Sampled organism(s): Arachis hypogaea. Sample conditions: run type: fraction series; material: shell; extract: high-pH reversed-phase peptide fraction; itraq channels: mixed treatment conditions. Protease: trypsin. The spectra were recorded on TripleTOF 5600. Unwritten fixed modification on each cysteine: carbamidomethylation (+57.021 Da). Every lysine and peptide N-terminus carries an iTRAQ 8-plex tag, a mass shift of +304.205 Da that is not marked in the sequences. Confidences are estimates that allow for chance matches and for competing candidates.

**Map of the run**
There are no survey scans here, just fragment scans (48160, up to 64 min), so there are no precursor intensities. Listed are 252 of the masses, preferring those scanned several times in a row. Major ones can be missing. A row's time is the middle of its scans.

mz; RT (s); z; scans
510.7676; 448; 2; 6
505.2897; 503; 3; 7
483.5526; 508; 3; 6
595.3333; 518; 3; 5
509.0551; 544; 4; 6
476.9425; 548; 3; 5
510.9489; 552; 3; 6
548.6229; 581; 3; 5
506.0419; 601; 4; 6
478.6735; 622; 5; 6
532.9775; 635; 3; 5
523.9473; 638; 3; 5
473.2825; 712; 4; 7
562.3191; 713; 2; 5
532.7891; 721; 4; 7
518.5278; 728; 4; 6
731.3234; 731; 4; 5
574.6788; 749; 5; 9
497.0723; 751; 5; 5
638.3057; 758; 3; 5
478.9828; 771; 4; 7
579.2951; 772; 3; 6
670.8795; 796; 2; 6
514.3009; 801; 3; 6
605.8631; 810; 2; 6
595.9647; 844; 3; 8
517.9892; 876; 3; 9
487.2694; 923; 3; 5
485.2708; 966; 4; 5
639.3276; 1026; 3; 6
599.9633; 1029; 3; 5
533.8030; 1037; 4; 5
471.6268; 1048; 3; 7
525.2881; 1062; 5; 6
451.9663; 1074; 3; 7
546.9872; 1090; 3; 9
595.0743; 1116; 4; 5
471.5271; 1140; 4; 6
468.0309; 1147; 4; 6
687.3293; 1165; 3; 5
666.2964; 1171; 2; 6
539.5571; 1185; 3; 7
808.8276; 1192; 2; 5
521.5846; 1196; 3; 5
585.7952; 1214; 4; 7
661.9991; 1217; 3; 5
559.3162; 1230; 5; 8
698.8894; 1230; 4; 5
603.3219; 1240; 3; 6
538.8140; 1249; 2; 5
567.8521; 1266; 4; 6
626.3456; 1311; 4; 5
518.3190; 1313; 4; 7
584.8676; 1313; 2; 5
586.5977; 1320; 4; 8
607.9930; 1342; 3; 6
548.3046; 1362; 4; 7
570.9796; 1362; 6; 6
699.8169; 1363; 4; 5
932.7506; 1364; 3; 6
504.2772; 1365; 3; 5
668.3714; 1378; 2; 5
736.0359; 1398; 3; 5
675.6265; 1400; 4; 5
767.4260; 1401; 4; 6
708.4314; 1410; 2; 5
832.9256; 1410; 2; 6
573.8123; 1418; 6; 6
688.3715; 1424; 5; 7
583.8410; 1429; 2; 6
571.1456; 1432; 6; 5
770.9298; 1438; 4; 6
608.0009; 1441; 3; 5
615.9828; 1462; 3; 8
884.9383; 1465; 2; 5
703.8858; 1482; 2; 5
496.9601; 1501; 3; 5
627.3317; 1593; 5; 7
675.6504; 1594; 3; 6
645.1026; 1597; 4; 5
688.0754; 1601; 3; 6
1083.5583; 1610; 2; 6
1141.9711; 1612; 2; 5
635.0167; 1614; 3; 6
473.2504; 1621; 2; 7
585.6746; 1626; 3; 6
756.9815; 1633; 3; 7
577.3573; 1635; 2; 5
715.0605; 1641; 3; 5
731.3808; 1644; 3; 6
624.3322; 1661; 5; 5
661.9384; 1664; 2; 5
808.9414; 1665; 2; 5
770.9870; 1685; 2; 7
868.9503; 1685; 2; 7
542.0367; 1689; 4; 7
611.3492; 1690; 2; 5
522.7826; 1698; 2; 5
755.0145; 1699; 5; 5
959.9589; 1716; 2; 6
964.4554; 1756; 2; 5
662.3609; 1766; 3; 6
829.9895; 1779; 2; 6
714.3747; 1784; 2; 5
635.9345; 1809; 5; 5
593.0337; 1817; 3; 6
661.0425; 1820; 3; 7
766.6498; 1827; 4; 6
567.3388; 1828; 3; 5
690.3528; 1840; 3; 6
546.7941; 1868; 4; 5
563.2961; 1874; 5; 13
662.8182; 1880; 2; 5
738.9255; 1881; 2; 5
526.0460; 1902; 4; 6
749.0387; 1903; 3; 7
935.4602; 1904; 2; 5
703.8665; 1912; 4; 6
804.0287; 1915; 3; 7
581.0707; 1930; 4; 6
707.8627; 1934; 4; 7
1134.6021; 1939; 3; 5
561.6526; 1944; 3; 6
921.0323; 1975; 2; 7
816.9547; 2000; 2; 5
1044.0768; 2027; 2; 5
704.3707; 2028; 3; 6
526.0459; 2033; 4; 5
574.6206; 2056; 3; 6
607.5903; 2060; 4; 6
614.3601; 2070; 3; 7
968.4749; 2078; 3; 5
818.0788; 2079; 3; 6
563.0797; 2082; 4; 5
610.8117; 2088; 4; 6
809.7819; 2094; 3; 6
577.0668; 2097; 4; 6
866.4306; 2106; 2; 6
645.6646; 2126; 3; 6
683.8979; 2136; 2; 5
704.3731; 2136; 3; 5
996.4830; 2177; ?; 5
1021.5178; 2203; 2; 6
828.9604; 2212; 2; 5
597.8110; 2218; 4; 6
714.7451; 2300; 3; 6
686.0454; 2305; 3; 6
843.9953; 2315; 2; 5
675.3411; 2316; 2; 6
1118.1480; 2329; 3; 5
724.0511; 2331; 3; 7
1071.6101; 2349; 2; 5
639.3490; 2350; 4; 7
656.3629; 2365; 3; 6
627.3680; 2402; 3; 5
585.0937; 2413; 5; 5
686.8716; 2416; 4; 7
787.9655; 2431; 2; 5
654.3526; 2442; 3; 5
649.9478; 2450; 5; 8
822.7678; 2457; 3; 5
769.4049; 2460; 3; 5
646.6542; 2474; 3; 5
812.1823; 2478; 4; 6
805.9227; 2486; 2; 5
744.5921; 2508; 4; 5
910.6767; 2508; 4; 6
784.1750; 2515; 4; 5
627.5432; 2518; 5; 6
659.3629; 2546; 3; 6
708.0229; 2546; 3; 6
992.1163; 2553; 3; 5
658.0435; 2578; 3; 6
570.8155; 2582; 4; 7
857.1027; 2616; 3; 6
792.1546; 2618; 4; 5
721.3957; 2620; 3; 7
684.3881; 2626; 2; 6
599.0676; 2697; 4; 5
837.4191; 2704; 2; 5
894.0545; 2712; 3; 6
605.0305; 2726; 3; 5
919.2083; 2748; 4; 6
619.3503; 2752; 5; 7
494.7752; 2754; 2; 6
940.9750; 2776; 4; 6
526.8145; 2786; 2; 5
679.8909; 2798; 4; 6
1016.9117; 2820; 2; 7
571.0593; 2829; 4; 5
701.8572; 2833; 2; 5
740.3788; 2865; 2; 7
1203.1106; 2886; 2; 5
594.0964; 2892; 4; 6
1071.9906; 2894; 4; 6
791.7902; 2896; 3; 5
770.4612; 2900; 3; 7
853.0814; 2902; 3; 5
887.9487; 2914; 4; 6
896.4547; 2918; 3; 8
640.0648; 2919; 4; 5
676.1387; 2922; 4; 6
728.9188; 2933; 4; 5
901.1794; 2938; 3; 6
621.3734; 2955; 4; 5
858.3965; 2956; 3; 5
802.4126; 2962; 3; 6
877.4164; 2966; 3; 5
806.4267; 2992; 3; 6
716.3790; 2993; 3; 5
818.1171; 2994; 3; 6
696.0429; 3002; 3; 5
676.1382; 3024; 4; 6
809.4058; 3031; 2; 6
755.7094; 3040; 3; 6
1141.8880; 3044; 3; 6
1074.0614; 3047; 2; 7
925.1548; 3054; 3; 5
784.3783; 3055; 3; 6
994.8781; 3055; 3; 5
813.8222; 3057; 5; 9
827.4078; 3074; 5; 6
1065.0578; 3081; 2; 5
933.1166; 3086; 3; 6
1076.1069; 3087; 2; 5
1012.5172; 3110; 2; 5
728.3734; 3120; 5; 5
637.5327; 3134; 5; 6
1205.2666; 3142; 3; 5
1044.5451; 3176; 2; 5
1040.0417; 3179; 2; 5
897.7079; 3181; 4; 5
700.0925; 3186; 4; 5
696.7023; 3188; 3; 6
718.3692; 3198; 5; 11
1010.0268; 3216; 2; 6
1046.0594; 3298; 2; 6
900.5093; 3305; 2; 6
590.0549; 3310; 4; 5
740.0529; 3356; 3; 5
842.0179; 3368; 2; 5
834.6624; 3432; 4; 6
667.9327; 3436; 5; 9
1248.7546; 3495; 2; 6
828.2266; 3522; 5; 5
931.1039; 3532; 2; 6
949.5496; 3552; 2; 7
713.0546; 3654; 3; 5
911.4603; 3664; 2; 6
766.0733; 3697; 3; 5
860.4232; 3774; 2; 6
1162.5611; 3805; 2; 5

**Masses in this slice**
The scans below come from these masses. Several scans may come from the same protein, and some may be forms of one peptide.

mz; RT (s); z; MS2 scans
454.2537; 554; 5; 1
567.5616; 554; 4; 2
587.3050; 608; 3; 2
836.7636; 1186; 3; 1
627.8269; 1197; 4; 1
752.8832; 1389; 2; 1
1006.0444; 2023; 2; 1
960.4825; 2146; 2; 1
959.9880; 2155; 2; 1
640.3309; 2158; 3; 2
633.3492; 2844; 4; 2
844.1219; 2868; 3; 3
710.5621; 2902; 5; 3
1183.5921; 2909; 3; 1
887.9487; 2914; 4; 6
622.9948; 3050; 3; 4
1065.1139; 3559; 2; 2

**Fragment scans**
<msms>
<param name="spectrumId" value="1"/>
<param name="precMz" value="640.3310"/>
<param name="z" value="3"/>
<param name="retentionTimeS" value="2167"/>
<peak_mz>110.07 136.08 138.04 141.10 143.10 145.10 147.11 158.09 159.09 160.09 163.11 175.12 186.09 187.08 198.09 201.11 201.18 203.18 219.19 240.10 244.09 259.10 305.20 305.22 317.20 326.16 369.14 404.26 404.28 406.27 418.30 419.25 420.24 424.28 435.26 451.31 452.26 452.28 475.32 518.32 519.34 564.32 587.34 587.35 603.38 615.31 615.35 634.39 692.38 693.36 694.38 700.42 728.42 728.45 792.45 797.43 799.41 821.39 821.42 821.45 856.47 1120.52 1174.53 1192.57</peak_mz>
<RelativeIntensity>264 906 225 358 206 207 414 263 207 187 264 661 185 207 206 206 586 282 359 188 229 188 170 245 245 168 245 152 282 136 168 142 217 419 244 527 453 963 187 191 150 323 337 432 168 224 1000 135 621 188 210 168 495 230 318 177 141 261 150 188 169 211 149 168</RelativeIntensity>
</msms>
Match: FYLAGNQEQEFLR (secure)
Source protein: Iso-Ara h3 (Q0GM57)
Peak annotations: 615.35: b2+ | 452.28: b1+ | 175.12: y1+ | 692.38: y5+ | 728.42: b3+ | 587.35: a2+ | 424.28: a1+ | 564.32: y4+ | 158.09: y1-NH3+ | 1120.52: y9+ | 856.47: b5+ | 700.42: a3+ | 821.42: y6+ | 1174.53: y10-NH3+

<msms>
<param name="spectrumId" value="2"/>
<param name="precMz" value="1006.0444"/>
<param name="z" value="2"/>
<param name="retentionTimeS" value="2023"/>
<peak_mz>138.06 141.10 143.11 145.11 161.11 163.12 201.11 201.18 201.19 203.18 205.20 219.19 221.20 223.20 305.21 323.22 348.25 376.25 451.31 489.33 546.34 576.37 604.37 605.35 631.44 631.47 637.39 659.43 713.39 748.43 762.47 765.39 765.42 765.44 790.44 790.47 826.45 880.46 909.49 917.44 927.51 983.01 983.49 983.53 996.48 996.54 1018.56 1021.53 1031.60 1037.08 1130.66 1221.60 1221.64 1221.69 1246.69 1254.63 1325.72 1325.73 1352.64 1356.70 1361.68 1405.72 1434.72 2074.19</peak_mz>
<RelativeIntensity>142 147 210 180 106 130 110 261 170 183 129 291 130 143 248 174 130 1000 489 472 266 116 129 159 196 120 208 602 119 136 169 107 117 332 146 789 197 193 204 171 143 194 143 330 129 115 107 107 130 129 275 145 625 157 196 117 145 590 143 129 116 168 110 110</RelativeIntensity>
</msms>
Match: AIGLMPMIDQGEK (secure)
Source protein: inorganic diphosphatase (Ahy_B06g082007, A0A444YMT7)
Peak annotations: 376.25: b1+ | 790.47: b5+ | 1221.64: y8+ | 659.43: b4+ | 451.31: y1+ | 489.33: b2+ | 765.44: y4+ | 546.34: b3+ | 305.21: cleaved tag | 637.39: y3+ | 631.44: a4+ | 1246.69: b9+ | 880.46: y5+ | 762.47: a5+ | 348.25: a1+ | 1356.70: b10-H2O+ | 1018.56: b7+

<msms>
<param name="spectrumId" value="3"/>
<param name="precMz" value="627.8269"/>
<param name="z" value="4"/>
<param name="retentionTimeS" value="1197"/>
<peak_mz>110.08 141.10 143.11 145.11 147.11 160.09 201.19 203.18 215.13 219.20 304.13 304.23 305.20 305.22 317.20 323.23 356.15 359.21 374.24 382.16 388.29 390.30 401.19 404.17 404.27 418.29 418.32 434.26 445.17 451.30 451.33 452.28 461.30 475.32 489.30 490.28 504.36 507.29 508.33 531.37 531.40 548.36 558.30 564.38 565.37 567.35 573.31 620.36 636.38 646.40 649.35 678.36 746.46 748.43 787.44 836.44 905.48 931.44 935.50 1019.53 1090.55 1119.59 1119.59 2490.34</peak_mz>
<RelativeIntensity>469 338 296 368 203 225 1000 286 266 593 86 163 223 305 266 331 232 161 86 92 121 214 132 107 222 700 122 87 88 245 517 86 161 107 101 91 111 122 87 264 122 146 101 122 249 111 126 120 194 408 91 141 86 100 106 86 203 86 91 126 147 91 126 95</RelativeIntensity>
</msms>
Match: IIDSN[Deamidated]GNAADLPEEQANK (favoured)
Source protein: Calcium-transporting ATPase (Ahy_B02g060083, A0A445AHT7), if the peptide is right
Peak annotations: 418.29: b1+ | 451.33: y1+ | 646.40: b3+ | 565.37: y2+ | 390.30: a1+ | 905.48: b6+ | 1090.55: b8+ | 1019.53: b7+ | 1119.59: y7+

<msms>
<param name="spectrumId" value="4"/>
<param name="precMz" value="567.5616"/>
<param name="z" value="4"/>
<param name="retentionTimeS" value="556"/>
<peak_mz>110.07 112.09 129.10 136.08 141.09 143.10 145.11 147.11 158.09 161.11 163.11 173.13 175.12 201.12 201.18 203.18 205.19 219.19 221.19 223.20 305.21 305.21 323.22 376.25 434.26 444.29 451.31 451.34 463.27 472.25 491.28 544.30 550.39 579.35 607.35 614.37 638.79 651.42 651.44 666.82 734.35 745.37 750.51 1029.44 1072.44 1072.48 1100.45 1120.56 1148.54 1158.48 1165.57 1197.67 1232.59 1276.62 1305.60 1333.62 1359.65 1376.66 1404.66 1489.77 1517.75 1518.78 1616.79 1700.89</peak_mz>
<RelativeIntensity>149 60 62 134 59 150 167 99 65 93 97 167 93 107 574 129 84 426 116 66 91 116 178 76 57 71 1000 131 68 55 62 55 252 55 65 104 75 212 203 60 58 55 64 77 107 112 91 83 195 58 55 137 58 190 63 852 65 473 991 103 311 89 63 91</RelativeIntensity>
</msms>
Match: GENEREEQGAIVTVK (secure)
Source protein: Iso-Ara h3 (Q0GM57)
Peak annotations: 451.31: y1+ | 1404.66: b10+ | 1333.62: b9+ | 1376.66: a10+ | 1517.75: b11+ | 550.39: y2+ | 651.44: y3+ | 1148.54: b7+ | 1276.62: b8+ | 173.13: internal VT-CO | 305.21: cleaved tag | 201.12: internal VT | 1120.56: a7+ | 750.51: y4+ | 1616.79: b12+ | 491.28: b2+ | 734.35: b4+

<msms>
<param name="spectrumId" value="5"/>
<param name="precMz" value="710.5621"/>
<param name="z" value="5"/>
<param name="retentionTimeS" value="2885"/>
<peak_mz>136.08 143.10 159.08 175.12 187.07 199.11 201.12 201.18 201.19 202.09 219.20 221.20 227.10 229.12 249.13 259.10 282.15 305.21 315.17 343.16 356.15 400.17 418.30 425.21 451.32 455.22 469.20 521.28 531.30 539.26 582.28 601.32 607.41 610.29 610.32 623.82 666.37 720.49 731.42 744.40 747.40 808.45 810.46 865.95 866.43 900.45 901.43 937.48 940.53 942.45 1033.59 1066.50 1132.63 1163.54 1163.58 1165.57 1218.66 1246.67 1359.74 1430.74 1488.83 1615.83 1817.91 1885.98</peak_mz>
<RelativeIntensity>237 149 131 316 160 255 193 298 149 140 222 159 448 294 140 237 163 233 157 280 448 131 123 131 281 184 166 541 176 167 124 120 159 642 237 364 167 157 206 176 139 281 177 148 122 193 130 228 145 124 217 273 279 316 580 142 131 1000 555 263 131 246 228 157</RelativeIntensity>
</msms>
Match: TDSRPSIANLAGENSIIDNLPEEVVANSYR (secure)
Source protein: Iso-Ara h3 (Q0GM57)
Peak annotations: 1246.67: b9+ | 610.29: y5+ | 1163.58: y10+ | 1359.74: b10+ | 521.28: b2+ | 227.10: internal PE | 175.12: y1+ | 229.12: internal ID | 808.45: y7+ | 1132.63: b8+ | 1066.50: y9+ | 199.11: internal PE-CO | 136.08: Y immonium | 305.21: cleaved tag | 937.48: y8+ | 1817.91: b15+ | 201.12: internal SI | 900.45: b15-H2O++ | 455.22: internal PEEV | 531.30: b7++ | 744.40: b12++ | 539.26: y4+ | 187.07: internal GE | 315.17: internal NSI | 865.95: b14++ | 747.40: b4-NH3+ | 425.21: y3+ | 901.43: y16-NH3++ | 582.28: y10++

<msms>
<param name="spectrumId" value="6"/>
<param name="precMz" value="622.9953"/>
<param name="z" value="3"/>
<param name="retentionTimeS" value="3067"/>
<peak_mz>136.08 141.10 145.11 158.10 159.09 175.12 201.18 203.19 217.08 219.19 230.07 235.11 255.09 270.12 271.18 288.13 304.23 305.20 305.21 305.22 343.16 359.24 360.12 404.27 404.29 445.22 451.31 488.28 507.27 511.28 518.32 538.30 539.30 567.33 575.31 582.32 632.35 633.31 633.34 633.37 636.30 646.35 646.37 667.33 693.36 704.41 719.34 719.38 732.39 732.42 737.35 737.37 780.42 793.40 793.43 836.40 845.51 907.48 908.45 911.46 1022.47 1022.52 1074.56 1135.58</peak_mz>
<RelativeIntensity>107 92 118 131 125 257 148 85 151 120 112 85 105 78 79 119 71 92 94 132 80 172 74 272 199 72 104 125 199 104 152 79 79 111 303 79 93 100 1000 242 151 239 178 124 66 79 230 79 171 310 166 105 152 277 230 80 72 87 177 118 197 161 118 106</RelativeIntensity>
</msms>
Match: VNDVINDFASEALR (secure)
Source protein: Calcium-transporting ATPase (Ahy_B02g060083, A0A445AHT7)
Peak annotations: 633.34: b3+ | 732.42: b4+ | 575.31: y5+ | 175.12: y1+ | 646.35: y6+ | 793.43: y7+ | 404.29: b1+ | 908.45: y8+ | 359.24: y3+ | 518.32: b2+ | 488.28: y4+ | 1074.56: b7+ | 1135.58: y10+ | 305.21: cleaved tag | 343.16: internal IND | 271.18: y2-NH3+ | 845.51: b5+

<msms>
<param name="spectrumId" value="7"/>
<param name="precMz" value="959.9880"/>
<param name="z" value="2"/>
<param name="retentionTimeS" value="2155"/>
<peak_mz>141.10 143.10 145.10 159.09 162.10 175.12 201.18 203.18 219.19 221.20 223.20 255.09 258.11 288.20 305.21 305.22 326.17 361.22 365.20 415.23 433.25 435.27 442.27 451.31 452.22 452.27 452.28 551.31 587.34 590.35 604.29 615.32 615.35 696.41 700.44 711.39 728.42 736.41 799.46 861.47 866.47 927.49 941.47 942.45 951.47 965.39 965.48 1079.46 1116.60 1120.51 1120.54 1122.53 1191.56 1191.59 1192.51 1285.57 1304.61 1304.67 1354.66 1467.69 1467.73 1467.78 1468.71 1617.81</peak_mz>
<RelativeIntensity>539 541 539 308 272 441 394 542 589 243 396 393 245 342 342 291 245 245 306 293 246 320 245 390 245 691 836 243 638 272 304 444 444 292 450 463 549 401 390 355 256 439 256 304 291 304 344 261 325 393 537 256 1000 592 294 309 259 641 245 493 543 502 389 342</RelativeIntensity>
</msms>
The same neutral mass as scan 1, in a different charge state and at about the same time. Recurring here: scan 1's b1+, b2+, b3+ and y9+.
Match: FYLAGNQEQEFLR (secure)
Source protein: Iso-Ara h3 (Q0GM57)
Peak annotations: 1191.56: y10+ | 452.28: b1+ | 1304.67: y11+ | 587.34: a2+ | 728.42: b3+ | 1467.73: y12+ | 1120.54: y9+ | 1467.69: b10-NH3+ | 700.44: a3+ | 615.35: b2+ | 799.46: b4+ | 288.20: y2+ | 435.27: y3+ | 951.47: precursor-NH3++

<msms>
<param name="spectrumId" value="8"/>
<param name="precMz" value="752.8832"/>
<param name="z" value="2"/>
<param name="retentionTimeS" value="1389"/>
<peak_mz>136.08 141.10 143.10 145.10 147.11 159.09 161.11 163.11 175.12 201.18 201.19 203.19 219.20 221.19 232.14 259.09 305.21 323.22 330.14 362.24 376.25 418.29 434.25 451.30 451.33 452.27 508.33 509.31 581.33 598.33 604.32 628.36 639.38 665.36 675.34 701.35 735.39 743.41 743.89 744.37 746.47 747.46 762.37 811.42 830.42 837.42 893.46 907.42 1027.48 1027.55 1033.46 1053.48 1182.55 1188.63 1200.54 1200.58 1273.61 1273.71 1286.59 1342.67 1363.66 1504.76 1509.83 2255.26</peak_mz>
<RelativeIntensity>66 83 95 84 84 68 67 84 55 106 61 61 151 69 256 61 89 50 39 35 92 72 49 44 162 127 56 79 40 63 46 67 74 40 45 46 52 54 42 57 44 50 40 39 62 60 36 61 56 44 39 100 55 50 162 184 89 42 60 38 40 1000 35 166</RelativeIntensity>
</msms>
Match: FGFSSAGSLDGR (secure)
Source protein: Galactose-binding lectin (DS421_19g665350, A0A6B9VF06)
Peak annotations: 1504.76: precursor+ | 232.14: y2+ | 452.27: b1+ | 1053.48: y11+ | 305.21: cleaved tag | 1273.61: b10+ | 509.31: b2+ | 628.36: a3+ | 830.42: b5+ | 744.37: precursor-NH3++ | 175.12: y1+ | 743.41: b4+ | 675.34: y7+ | 743.89: precursor-H2O++ | 762.37: y8+ | 330.14: y3-NH3+

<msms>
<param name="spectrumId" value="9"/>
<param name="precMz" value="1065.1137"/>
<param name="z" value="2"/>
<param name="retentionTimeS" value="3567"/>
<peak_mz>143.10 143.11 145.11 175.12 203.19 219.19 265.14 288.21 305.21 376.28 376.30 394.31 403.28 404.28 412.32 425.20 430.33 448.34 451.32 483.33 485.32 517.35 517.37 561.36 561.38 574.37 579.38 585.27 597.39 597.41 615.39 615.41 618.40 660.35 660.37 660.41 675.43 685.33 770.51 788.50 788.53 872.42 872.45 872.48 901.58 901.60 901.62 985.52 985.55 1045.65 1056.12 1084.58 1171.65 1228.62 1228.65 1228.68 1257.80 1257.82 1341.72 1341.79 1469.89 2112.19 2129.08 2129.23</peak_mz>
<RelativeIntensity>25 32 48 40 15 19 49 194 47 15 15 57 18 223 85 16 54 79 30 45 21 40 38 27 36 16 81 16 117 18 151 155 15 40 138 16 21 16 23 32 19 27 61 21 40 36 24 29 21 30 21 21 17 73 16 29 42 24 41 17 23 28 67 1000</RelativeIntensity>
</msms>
Match: VIGTLLGSVLPDGTVDIR (secure)
Source protein: Eukaryotic translation initiation factor 3 subunit F (Ahy_A10g049714, A0A444X2Q0)
Peak annotations: 404.28: b1+ | 288.21: y2+ | 660.37: y6+ | 872.45: y8+ | 305.21: cleaved tag | 1257.80: b10+ | 1341.72: y13+ | 175.12: y1+ | 517.37: b2+ | 901.60: b6+ | 1045.65: b8+ | 985.52: y9+ | 1469.89: b12+ | 770.51: b5-H2O+ | 1056.12: precursor-H2O++ | 675.43: b4+ | 788.53: b5+ | 1171.65: y11+ | 1228.65: y12+ | 376.28: a1+

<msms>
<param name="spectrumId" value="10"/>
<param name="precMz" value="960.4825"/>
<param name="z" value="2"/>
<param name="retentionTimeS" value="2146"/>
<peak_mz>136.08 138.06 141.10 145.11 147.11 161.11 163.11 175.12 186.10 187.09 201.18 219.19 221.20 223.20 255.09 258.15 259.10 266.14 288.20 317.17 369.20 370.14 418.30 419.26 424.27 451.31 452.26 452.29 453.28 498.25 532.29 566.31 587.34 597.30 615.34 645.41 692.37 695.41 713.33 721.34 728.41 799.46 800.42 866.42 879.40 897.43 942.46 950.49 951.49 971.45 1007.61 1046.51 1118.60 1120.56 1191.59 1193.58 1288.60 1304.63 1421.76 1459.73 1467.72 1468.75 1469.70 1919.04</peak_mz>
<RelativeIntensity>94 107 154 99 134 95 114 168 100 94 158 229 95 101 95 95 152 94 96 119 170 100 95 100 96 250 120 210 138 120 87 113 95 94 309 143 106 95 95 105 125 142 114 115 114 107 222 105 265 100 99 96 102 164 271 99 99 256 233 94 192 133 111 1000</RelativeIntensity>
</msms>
Match: FYLAGNQEQEFLR picked at isotope +1 (secure)
Source protein: Iso-Ara h3 (Q0GM57)
Peak annotations: 615.34: b2+ | 1191.59: y10+ | 951.49: precursor-NH3++ | 452.29: b1+ | 1467.72: y12+ | 175.12: y1+ | 799.46: b4+ | 692.37: y5+ | 288.20: y2+ | 1046.51: y8-NH3+ | 587.34: a2+ | 136.08: Y immonium

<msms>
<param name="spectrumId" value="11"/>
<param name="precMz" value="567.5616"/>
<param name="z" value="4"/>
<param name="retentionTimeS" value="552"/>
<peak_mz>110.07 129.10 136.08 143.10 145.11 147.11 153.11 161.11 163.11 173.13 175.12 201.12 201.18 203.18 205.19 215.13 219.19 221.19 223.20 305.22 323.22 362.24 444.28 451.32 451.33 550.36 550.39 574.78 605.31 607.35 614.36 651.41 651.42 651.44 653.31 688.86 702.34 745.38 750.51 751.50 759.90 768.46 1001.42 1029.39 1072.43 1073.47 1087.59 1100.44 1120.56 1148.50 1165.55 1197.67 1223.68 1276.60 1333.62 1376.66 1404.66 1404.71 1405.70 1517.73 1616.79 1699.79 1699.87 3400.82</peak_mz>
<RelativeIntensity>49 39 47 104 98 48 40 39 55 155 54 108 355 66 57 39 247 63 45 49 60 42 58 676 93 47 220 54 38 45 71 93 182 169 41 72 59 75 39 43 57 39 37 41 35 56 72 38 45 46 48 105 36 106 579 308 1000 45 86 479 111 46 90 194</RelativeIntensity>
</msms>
The same precursor as scan 4 and at about the same time. Recurring here: that scan's b9+, b10+, b11+, b12+, y1+, y2+, y3+ and y4+.
Match: GENEREEQGAIVTVK (secure)
Source protein: Iso-Ara h3 (Q0GM57)
Peak annotations: 1404.66: b10+ | 451.32: y1+ | 1333.62: b9+ | 1517.73: b11+ | 1376.66: a10+ | 550.39: y2+ | 651.44: y3+ | 1616.79: b12+ | 201.12: internal VT | 1276.60: b8+ | 1699.87: b13-H2O+ | 574.78: b7++ | 362.24: b1+ | 750.51: y4+ | 605.31: b3+

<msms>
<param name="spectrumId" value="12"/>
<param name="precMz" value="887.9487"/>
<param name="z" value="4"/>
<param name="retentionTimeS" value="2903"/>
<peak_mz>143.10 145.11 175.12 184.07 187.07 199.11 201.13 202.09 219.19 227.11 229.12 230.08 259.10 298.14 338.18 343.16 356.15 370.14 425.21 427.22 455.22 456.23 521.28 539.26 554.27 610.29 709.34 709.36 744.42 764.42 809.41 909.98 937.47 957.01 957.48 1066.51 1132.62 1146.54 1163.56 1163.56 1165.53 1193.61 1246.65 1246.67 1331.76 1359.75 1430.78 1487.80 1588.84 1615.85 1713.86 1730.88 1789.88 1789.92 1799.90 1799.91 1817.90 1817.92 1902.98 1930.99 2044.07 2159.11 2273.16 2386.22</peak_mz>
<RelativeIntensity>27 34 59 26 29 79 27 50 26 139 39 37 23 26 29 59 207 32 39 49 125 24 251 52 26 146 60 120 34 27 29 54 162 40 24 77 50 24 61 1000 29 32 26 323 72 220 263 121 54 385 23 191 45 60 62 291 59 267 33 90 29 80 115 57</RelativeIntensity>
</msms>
The same neutral mass as scan 5, at another charge and at about the same time. Recurring here: that scan's b15+, y1+, y3+, y4+, y5+, y8+, y9+ and y10+.
Match: TDSRPSIANLAGENSIIDNLPEEVVANSYR (secure)
Source protein: Iso-Ara h3 (Q0GM57)
Peak annotations: 1163.56: y10+ | 1246.67: b9+ | 1799.91: b15-H2O+ | 1817.92: b15+ | 1430.78: b11+ | 521.28: b2+ | 1359.75: b10+ | 1730.88: b14+ | 937.47: y8+ | 610.29: y5+ | 455.22: internal PEEV | 1487.80: b12+ | 709.36: y6+ | 2273.16: b19+ | 1930.99: b16+ | 2159.11: b18+ | 1066.51: y9+ | 1331.76: a10+ | 1789.92: a15+ | 343.16: internal IDN | 175.12: y1+ | 2386.22: b20+ | 909.98: y16++ | 539.26: y4+ | 1132.62: b8+ | 957.01: b16-H2O++ | 425.21: y3+ | 230.08: internal DN | 744.42: b12++ | 1193.61: b20++ | 2044.07: b17+ | 338.18: y2+ | 764.42: b4+ | 1146.54: y10-NH3+ | 957.48: b16-NH3++ | 1713.86: b14-NH3+

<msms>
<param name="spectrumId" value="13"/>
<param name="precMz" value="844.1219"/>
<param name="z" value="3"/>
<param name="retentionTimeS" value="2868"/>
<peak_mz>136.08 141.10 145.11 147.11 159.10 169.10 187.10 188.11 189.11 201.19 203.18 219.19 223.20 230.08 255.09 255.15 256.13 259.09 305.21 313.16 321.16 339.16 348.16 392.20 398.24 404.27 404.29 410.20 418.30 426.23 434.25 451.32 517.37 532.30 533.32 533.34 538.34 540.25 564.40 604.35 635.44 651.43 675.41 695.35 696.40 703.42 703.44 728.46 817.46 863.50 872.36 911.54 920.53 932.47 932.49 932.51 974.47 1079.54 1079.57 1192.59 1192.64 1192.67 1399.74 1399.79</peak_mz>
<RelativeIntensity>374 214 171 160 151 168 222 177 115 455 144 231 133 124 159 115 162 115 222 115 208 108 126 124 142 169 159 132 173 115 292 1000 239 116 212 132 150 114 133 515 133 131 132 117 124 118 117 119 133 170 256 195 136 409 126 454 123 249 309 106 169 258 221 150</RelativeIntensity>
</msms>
Match: EVAVNDFLPASTAFEAIK (secure)
Source protein: inorganic diphosphatase (Ahy_B06g082007, A0A444YMT7)
Peak annotations: 451.32: y1+ | 604.35: b3+ | 1079.57: b7+ | 434.25: b1+ | 305.21: cleaved tag | 533.32: b2+ | 911.54: y5+ | 1192.64: b8+ | 564.40: y2+ | 635.44: y3+ | 817.46: b5+ | 932.49: b6+ | 703.42: b4+

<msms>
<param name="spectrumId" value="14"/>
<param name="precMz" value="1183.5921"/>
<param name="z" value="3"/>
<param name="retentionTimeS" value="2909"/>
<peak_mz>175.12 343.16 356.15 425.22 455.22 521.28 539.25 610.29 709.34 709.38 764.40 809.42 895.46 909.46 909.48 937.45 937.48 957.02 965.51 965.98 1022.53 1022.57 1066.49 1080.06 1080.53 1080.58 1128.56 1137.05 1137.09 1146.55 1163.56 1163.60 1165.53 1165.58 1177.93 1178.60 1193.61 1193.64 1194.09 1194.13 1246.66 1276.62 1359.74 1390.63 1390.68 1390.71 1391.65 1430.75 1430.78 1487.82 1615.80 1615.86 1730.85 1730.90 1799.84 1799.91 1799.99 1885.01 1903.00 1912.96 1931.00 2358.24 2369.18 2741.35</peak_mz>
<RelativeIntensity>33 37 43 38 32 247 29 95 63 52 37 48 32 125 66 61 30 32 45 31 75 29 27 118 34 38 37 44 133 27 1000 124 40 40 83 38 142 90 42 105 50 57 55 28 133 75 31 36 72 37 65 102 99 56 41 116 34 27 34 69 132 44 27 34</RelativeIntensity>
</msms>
The same neutral mass as scan 12, at another charge and at about the same time. Shared peaks include scan 12's b16+, y1+, y3+, y4+, y5+, y6+, y8+ and y10+.
Match: TDSRPSIANLAGENSIIDNLPEEVVANSYR (secure)
Source protein: Iso-Ara h3 (Q0GM57)
Peak annotations: 1163.56: y10+ | 521.28: b2+ | 1137.09: b19++ | 1931.00: b16+ | 909.46: b15++ | 1080.06: b18++ | 1799.91: b15-H2O+ | 610.29: y5+ | 1193.64: b20++ | 1177.93: precursor-NH3+++ | 1390.71: y12+ | 1430.78: b11+ | 1730.90: b14+ | 1359.74: b10+ | 709.38: y6+ | 1246.66: b9+ | 356.15: internal PEE | 425.22: y3+ | 1487.82: b12+ | 1128.56: b19-NH3++ | 343.16: internal IDN | 2741.35: b23+ | 175.12: y1+ | 957.02: b16-H2O++ | 937.48: y8+ | 1022.57: b17++ | 539.25: y4+ | 1146.55: y10-NH3+ | 2369.18: b20-NH3+

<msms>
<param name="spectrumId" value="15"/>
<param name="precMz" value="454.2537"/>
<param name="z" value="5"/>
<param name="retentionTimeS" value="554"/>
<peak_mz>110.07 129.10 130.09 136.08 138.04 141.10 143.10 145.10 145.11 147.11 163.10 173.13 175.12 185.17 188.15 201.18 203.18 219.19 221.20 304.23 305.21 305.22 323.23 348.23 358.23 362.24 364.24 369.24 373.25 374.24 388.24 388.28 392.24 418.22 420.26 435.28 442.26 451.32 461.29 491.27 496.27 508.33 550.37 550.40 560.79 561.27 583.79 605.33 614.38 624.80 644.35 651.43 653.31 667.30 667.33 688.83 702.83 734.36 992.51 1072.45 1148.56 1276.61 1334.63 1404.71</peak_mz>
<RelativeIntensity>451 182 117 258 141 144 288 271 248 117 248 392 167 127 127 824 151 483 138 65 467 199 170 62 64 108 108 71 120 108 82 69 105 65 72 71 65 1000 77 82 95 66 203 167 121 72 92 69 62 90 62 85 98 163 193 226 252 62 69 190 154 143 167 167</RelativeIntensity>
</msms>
The same neutral mass as scan 4, in a different charge state and at about the same time. The peaks in common include that scan's b4+, b7+, b8+, y1+ and y3+.
Match: GENEREEQGAIVTVK (secure)
Source protein: Iso-Ara h3 (Q0GM57)
Peak annotations: 451.32: y1+ | 702.83: b10++ | 667.33: b9++ | 1148.56: b7+ | 1276.61: b8+ | 362.24: b1+ | 651.43: y3+ | 491.27: b2+ | 605.33: b3+ | 734.36: b4+

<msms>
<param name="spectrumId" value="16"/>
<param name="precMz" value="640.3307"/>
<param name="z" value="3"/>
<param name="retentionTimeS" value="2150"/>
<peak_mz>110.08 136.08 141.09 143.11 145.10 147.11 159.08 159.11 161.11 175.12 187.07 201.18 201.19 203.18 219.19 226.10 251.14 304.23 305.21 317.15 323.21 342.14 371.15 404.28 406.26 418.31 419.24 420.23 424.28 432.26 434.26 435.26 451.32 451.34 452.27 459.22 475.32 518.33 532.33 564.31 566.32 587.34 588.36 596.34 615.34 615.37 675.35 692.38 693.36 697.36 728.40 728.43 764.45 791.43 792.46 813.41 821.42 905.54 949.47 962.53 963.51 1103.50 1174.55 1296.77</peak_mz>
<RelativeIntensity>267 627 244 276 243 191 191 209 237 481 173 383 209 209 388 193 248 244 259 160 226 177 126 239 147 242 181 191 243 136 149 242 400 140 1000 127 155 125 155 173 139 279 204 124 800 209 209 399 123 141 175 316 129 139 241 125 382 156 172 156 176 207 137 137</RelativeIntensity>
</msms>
The same precursor as scan 1 and at about the same time. Shared peaks include scan 1's b1+, b2+, b3+, y4+, y5+ and y6+.
Match: FYLAGNQEQEFLR (secure)
Source protein: Iso-Ara h3 (Q0GM57)
Peak annotations: 452.27: b1+ | 615.34: b2+ | 136.08: Y immonium | 692.38: y5+ | 821.42: y6+ | 728.43: b3+ | 424.28: a1+ | 675.35: y5-NH3+ | 1103.50: y9-NH3+ | 564.31: y4+ | 949.47: y7+ | 1174.55: y10-NH3+

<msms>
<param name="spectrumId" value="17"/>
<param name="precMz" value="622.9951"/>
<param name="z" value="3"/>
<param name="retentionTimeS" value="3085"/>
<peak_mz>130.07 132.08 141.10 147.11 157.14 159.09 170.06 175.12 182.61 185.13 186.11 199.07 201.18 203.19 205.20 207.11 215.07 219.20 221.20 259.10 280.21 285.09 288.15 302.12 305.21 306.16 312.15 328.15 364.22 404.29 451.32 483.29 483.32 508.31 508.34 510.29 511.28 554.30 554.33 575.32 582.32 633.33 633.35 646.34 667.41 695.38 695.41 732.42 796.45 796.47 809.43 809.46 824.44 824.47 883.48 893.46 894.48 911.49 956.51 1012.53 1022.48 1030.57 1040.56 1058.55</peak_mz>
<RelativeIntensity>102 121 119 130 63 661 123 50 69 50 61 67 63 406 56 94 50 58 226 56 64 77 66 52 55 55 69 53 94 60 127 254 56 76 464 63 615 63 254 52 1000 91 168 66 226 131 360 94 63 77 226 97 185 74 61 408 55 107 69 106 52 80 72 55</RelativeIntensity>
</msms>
Same precursor as scan 6 and at about the same time. Shared peaks include scan 6's b1+, b3+, b4+, y1+, y5+ and y6+.
Match: VNDVINDFASEALR (probable)
Source protein: Calcium-transporting ATPase (Ahy_B02g060083, A0A445AHT7)
Peak annotations: 633.35: b3+ | 732.42: b4+ | 646.34: y6+ | 404.29: b1+ | 575.32: y5+ | 1022.48: y9+ | 175.12: y1+

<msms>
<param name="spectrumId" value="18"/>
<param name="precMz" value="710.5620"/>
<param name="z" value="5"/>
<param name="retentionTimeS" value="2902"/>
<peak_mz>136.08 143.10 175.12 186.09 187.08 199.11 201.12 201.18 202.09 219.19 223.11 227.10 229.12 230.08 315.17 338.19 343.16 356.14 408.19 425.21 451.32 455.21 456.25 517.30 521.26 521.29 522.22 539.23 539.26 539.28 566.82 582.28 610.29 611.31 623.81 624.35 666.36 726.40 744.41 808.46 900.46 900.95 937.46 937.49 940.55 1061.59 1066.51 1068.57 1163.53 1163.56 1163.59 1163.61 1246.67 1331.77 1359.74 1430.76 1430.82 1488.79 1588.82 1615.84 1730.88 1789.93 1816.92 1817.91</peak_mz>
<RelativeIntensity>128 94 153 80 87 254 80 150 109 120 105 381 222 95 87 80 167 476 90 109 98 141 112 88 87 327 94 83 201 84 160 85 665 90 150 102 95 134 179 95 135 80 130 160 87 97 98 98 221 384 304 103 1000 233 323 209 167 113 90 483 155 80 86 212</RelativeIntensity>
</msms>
Same precursor as scan 5 and at about the same time. The peaks in common include that scan's y1+, y3+, y4+, y5+, y8+, y9+, y10+ and y10++.
Match: TDSRPSIANLAGENSIIDNLPEEVVANSYR (secure)
Source protein: Iso-Ara h3 (Q0GM57)
Peak annotations: 1246.67: b9+ | 610.29: y5+ | 356.14: internal PEE | 1163.56: y10+ | 227.10: internal PE | 521.29: b2+ | 1359.74: b10+ | 199.11: internal PE-CO | 1817.91: b15+ | 1430.76: b11+ | 539.26: y4+ | 744.41: b12++ | 343.16: internal IDN | 566.82: b8++ | 937.49: y8+ | 1730.88: b14+ | 175.12: y1+ | 900.46: b15-H2O++ | 136.08: Y immonium | 456.25: internal IIDN | 425.21: y3+ | 1066.51: y9+ | 1061.59: b7+ | 522.22: y4-NH3+ | 408.19: y3-NH3+ | 315.17: internal NSI | 582.28: y10++ | 1789.93: a15+ | 201.12: internal SI | 900.95: b15-NH3++ | 338.19: y2+

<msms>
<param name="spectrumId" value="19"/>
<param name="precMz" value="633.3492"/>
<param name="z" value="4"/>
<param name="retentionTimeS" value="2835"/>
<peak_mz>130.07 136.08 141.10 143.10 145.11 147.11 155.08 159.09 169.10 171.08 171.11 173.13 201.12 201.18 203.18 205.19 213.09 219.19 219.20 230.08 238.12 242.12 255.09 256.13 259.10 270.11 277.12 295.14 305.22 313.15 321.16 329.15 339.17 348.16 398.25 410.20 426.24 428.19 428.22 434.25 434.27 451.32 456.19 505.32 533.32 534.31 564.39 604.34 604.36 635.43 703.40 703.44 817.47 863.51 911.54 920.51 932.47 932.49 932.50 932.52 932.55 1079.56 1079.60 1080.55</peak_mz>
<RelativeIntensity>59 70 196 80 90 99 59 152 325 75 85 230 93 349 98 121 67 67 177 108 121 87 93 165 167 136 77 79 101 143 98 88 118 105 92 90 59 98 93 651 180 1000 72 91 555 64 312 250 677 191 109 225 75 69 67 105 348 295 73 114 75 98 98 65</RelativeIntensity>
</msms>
The same neutral mass as scan 13, in a different charge state. Shared peaks include that scan's b4+, b5+, b6+, b7+, y1+, y2+, y3+ and y5+.
Match: EVAVNDFLPASTAFEAIK (secure)
Source protein: inorganic diphosphatase (Ahy_B06g082007, A0A444YMT7)
Peak annotations: 451.32: y1+ | 604.36: b3+ | 434.25: b1+ | 533.32: b2+ | 564.39: y2+ | 703.44: b4+ | 635.43: y3+ | 348.16: internal AFE | 1079.56: b7+ | 505.32: a2+ | 817.47: b5+ | 932.50: b6+ | 911.54: y5+

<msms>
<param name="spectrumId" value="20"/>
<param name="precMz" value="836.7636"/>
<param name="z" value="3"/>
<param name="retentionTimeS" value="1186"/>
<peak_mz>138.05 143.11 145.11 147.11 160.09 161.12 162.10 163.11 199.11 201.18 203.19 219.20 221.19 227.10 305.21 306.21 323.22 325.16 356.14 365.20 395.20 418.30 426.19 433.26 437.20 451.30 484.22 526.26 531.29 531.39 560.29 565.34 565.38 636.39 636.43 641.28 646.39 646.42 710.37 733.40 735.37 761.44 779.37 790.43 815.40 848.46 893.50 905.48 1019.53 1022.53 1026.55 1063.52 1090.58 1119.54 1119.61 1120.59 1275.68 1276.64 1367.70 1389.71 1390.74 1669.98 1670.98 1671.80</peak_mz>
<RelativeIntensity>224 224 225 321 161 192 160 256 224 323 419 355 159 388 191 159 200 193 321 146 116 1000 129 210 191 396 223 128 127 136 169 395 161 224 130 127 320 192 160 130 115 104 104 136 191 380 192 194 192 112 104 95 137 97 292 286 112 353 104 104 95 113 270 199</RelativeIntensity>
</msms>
Match: IIDSN[Deamidated]GNAADLPEEQANK (secure)
Source protein: Calcium-transporting ATPase (Ahy_B02g060083, A0A445AHT7)
Peak annotations: 418.30: b1+ | 848.46: b5+ | 1276.64: b10+ | 356.14: internal PEE | 1119.61: y7+ | 636.39: y3+ | 905.48: b6+ | 646.42: b3+ | 893.50: y5+ | 1019.53: b7+ | 305.21: cleaved tag | 1090.58: b8+ | 531.39: b2+ | 1022.53: y6+ | 1389.71: b11+

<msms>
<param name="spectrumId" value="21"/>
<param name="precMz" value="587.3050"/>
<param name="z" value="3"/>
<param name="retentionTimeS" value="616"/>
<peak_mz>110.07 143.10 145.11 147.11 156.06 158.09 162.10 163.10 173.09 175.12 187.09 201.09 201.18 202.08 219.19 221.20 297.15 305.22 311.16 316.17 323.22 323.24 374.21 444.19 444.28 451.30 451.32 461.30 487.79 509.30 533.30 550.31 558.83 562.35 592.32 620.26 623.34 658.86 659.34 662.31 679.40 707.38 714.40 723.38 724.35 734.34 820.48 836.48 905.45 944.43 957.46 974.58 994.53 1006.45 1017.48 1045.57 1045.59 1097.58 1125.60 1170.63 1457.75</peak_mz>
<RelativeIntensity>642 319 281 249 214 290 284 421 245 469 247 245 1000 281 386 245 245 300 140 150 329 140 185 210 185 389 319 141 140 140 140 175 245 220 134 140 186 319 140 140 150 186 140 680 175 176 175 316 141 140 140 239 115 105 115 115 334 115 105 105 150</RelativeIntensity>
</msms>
Match: none found

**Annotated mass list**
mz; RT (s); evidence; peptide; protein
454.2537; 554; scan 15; GENEREEQGAIVTVK; Iso-Ara h3 (Q0GM57)
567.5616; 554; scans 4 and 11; GENEREEQGAIVTVK; Iso-Ara h3 (Q0GM57)
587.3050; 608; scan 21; unlabelled; -
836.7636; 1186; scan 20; IIDSN[Deamidated]GNAADLPEEQANK; Calcium-transporting ATPase (A0A445AHT7)
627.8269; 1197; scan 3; IIDSN[Deamidated]GNAADLPEEQANK (uncertain); Calcium-transporting ATPase (A0A445AHT7), if the peptide is right
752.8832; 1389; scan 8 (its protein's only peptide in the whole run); FGFSSAGSLDGR; Galactose-binding lectin (A0A6B9VF06) (rests on one peptide)
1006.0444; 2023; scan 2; AIGLMPMIDQGEK; inorganic diphosphatase (A0A444YMT7)
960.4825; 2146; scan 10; FYLAGNQEQEFLR picked at isotope +1; Iso-Ara h3 (Q0GM57)
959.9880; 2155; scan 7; FYLAGNQEQEFLR; Iso-Ara h3 (Q0GM57)
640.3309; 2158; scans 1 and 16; FYLAGNQEQEFLR; Iso-Ara h3 (Q0GM57)
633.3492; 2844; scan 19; EVAVNDFLPASTAFEAIK; inorganic diphosphatase (A0A444YMT7)
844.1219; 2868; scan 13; EVAVNDFLPASTAFEAIK; inorganic diphosphatase (A0A444YMT7)
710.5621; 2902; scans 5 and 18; TDSRPSIANLAGENSIIDNLPEEVVANSYR; Iso-Ara h3 (Q0GM57)
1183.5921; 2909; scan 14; TDSRPSIANLAGENSIIDNLPEEVVANSYR; Iso-Ara h3 (Q0GM57)
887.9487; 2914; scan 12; TDSRPSIANLAGENSIIDNLPEEVVANSYR; Iso-Ara h3 (Q0GM57)
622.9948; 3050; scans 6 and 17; VNDVINDFASEALR; Calcium-transporting ATPase (A0A445AHT7)
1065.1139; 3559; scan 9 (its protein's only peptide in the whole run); VIGTLLGSVLPDGTVDIR; Eukaryotic translation initiation factor 3 subunit F (A0A444X2Q0) (rests on one peptide)

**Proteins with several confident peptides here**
- Scans 1, 4, 5, 7, 10, 11, 12, 14, 15, 16 and 18: 3 peptides of Iso-Ara h3 (Q0GM57). These scans cover residues 198-210, 265-279 and 452-481 of its 512 residues.
- Scans 2, 13 and 19: 2 peptides of inorganic diphosphatase (Ahy_B06g082007, A0A444YMT7). These scans cover residues 197-209 and 257-274 of its 290 residues.
- Scans 6, 17 and 20: 2 peptides of Calcium-transporting ATPase (Ahy_B02g060083, A0A445AHT7). These scans cover residues 430-461 of its 874 residues. Scan 3 may belong here too.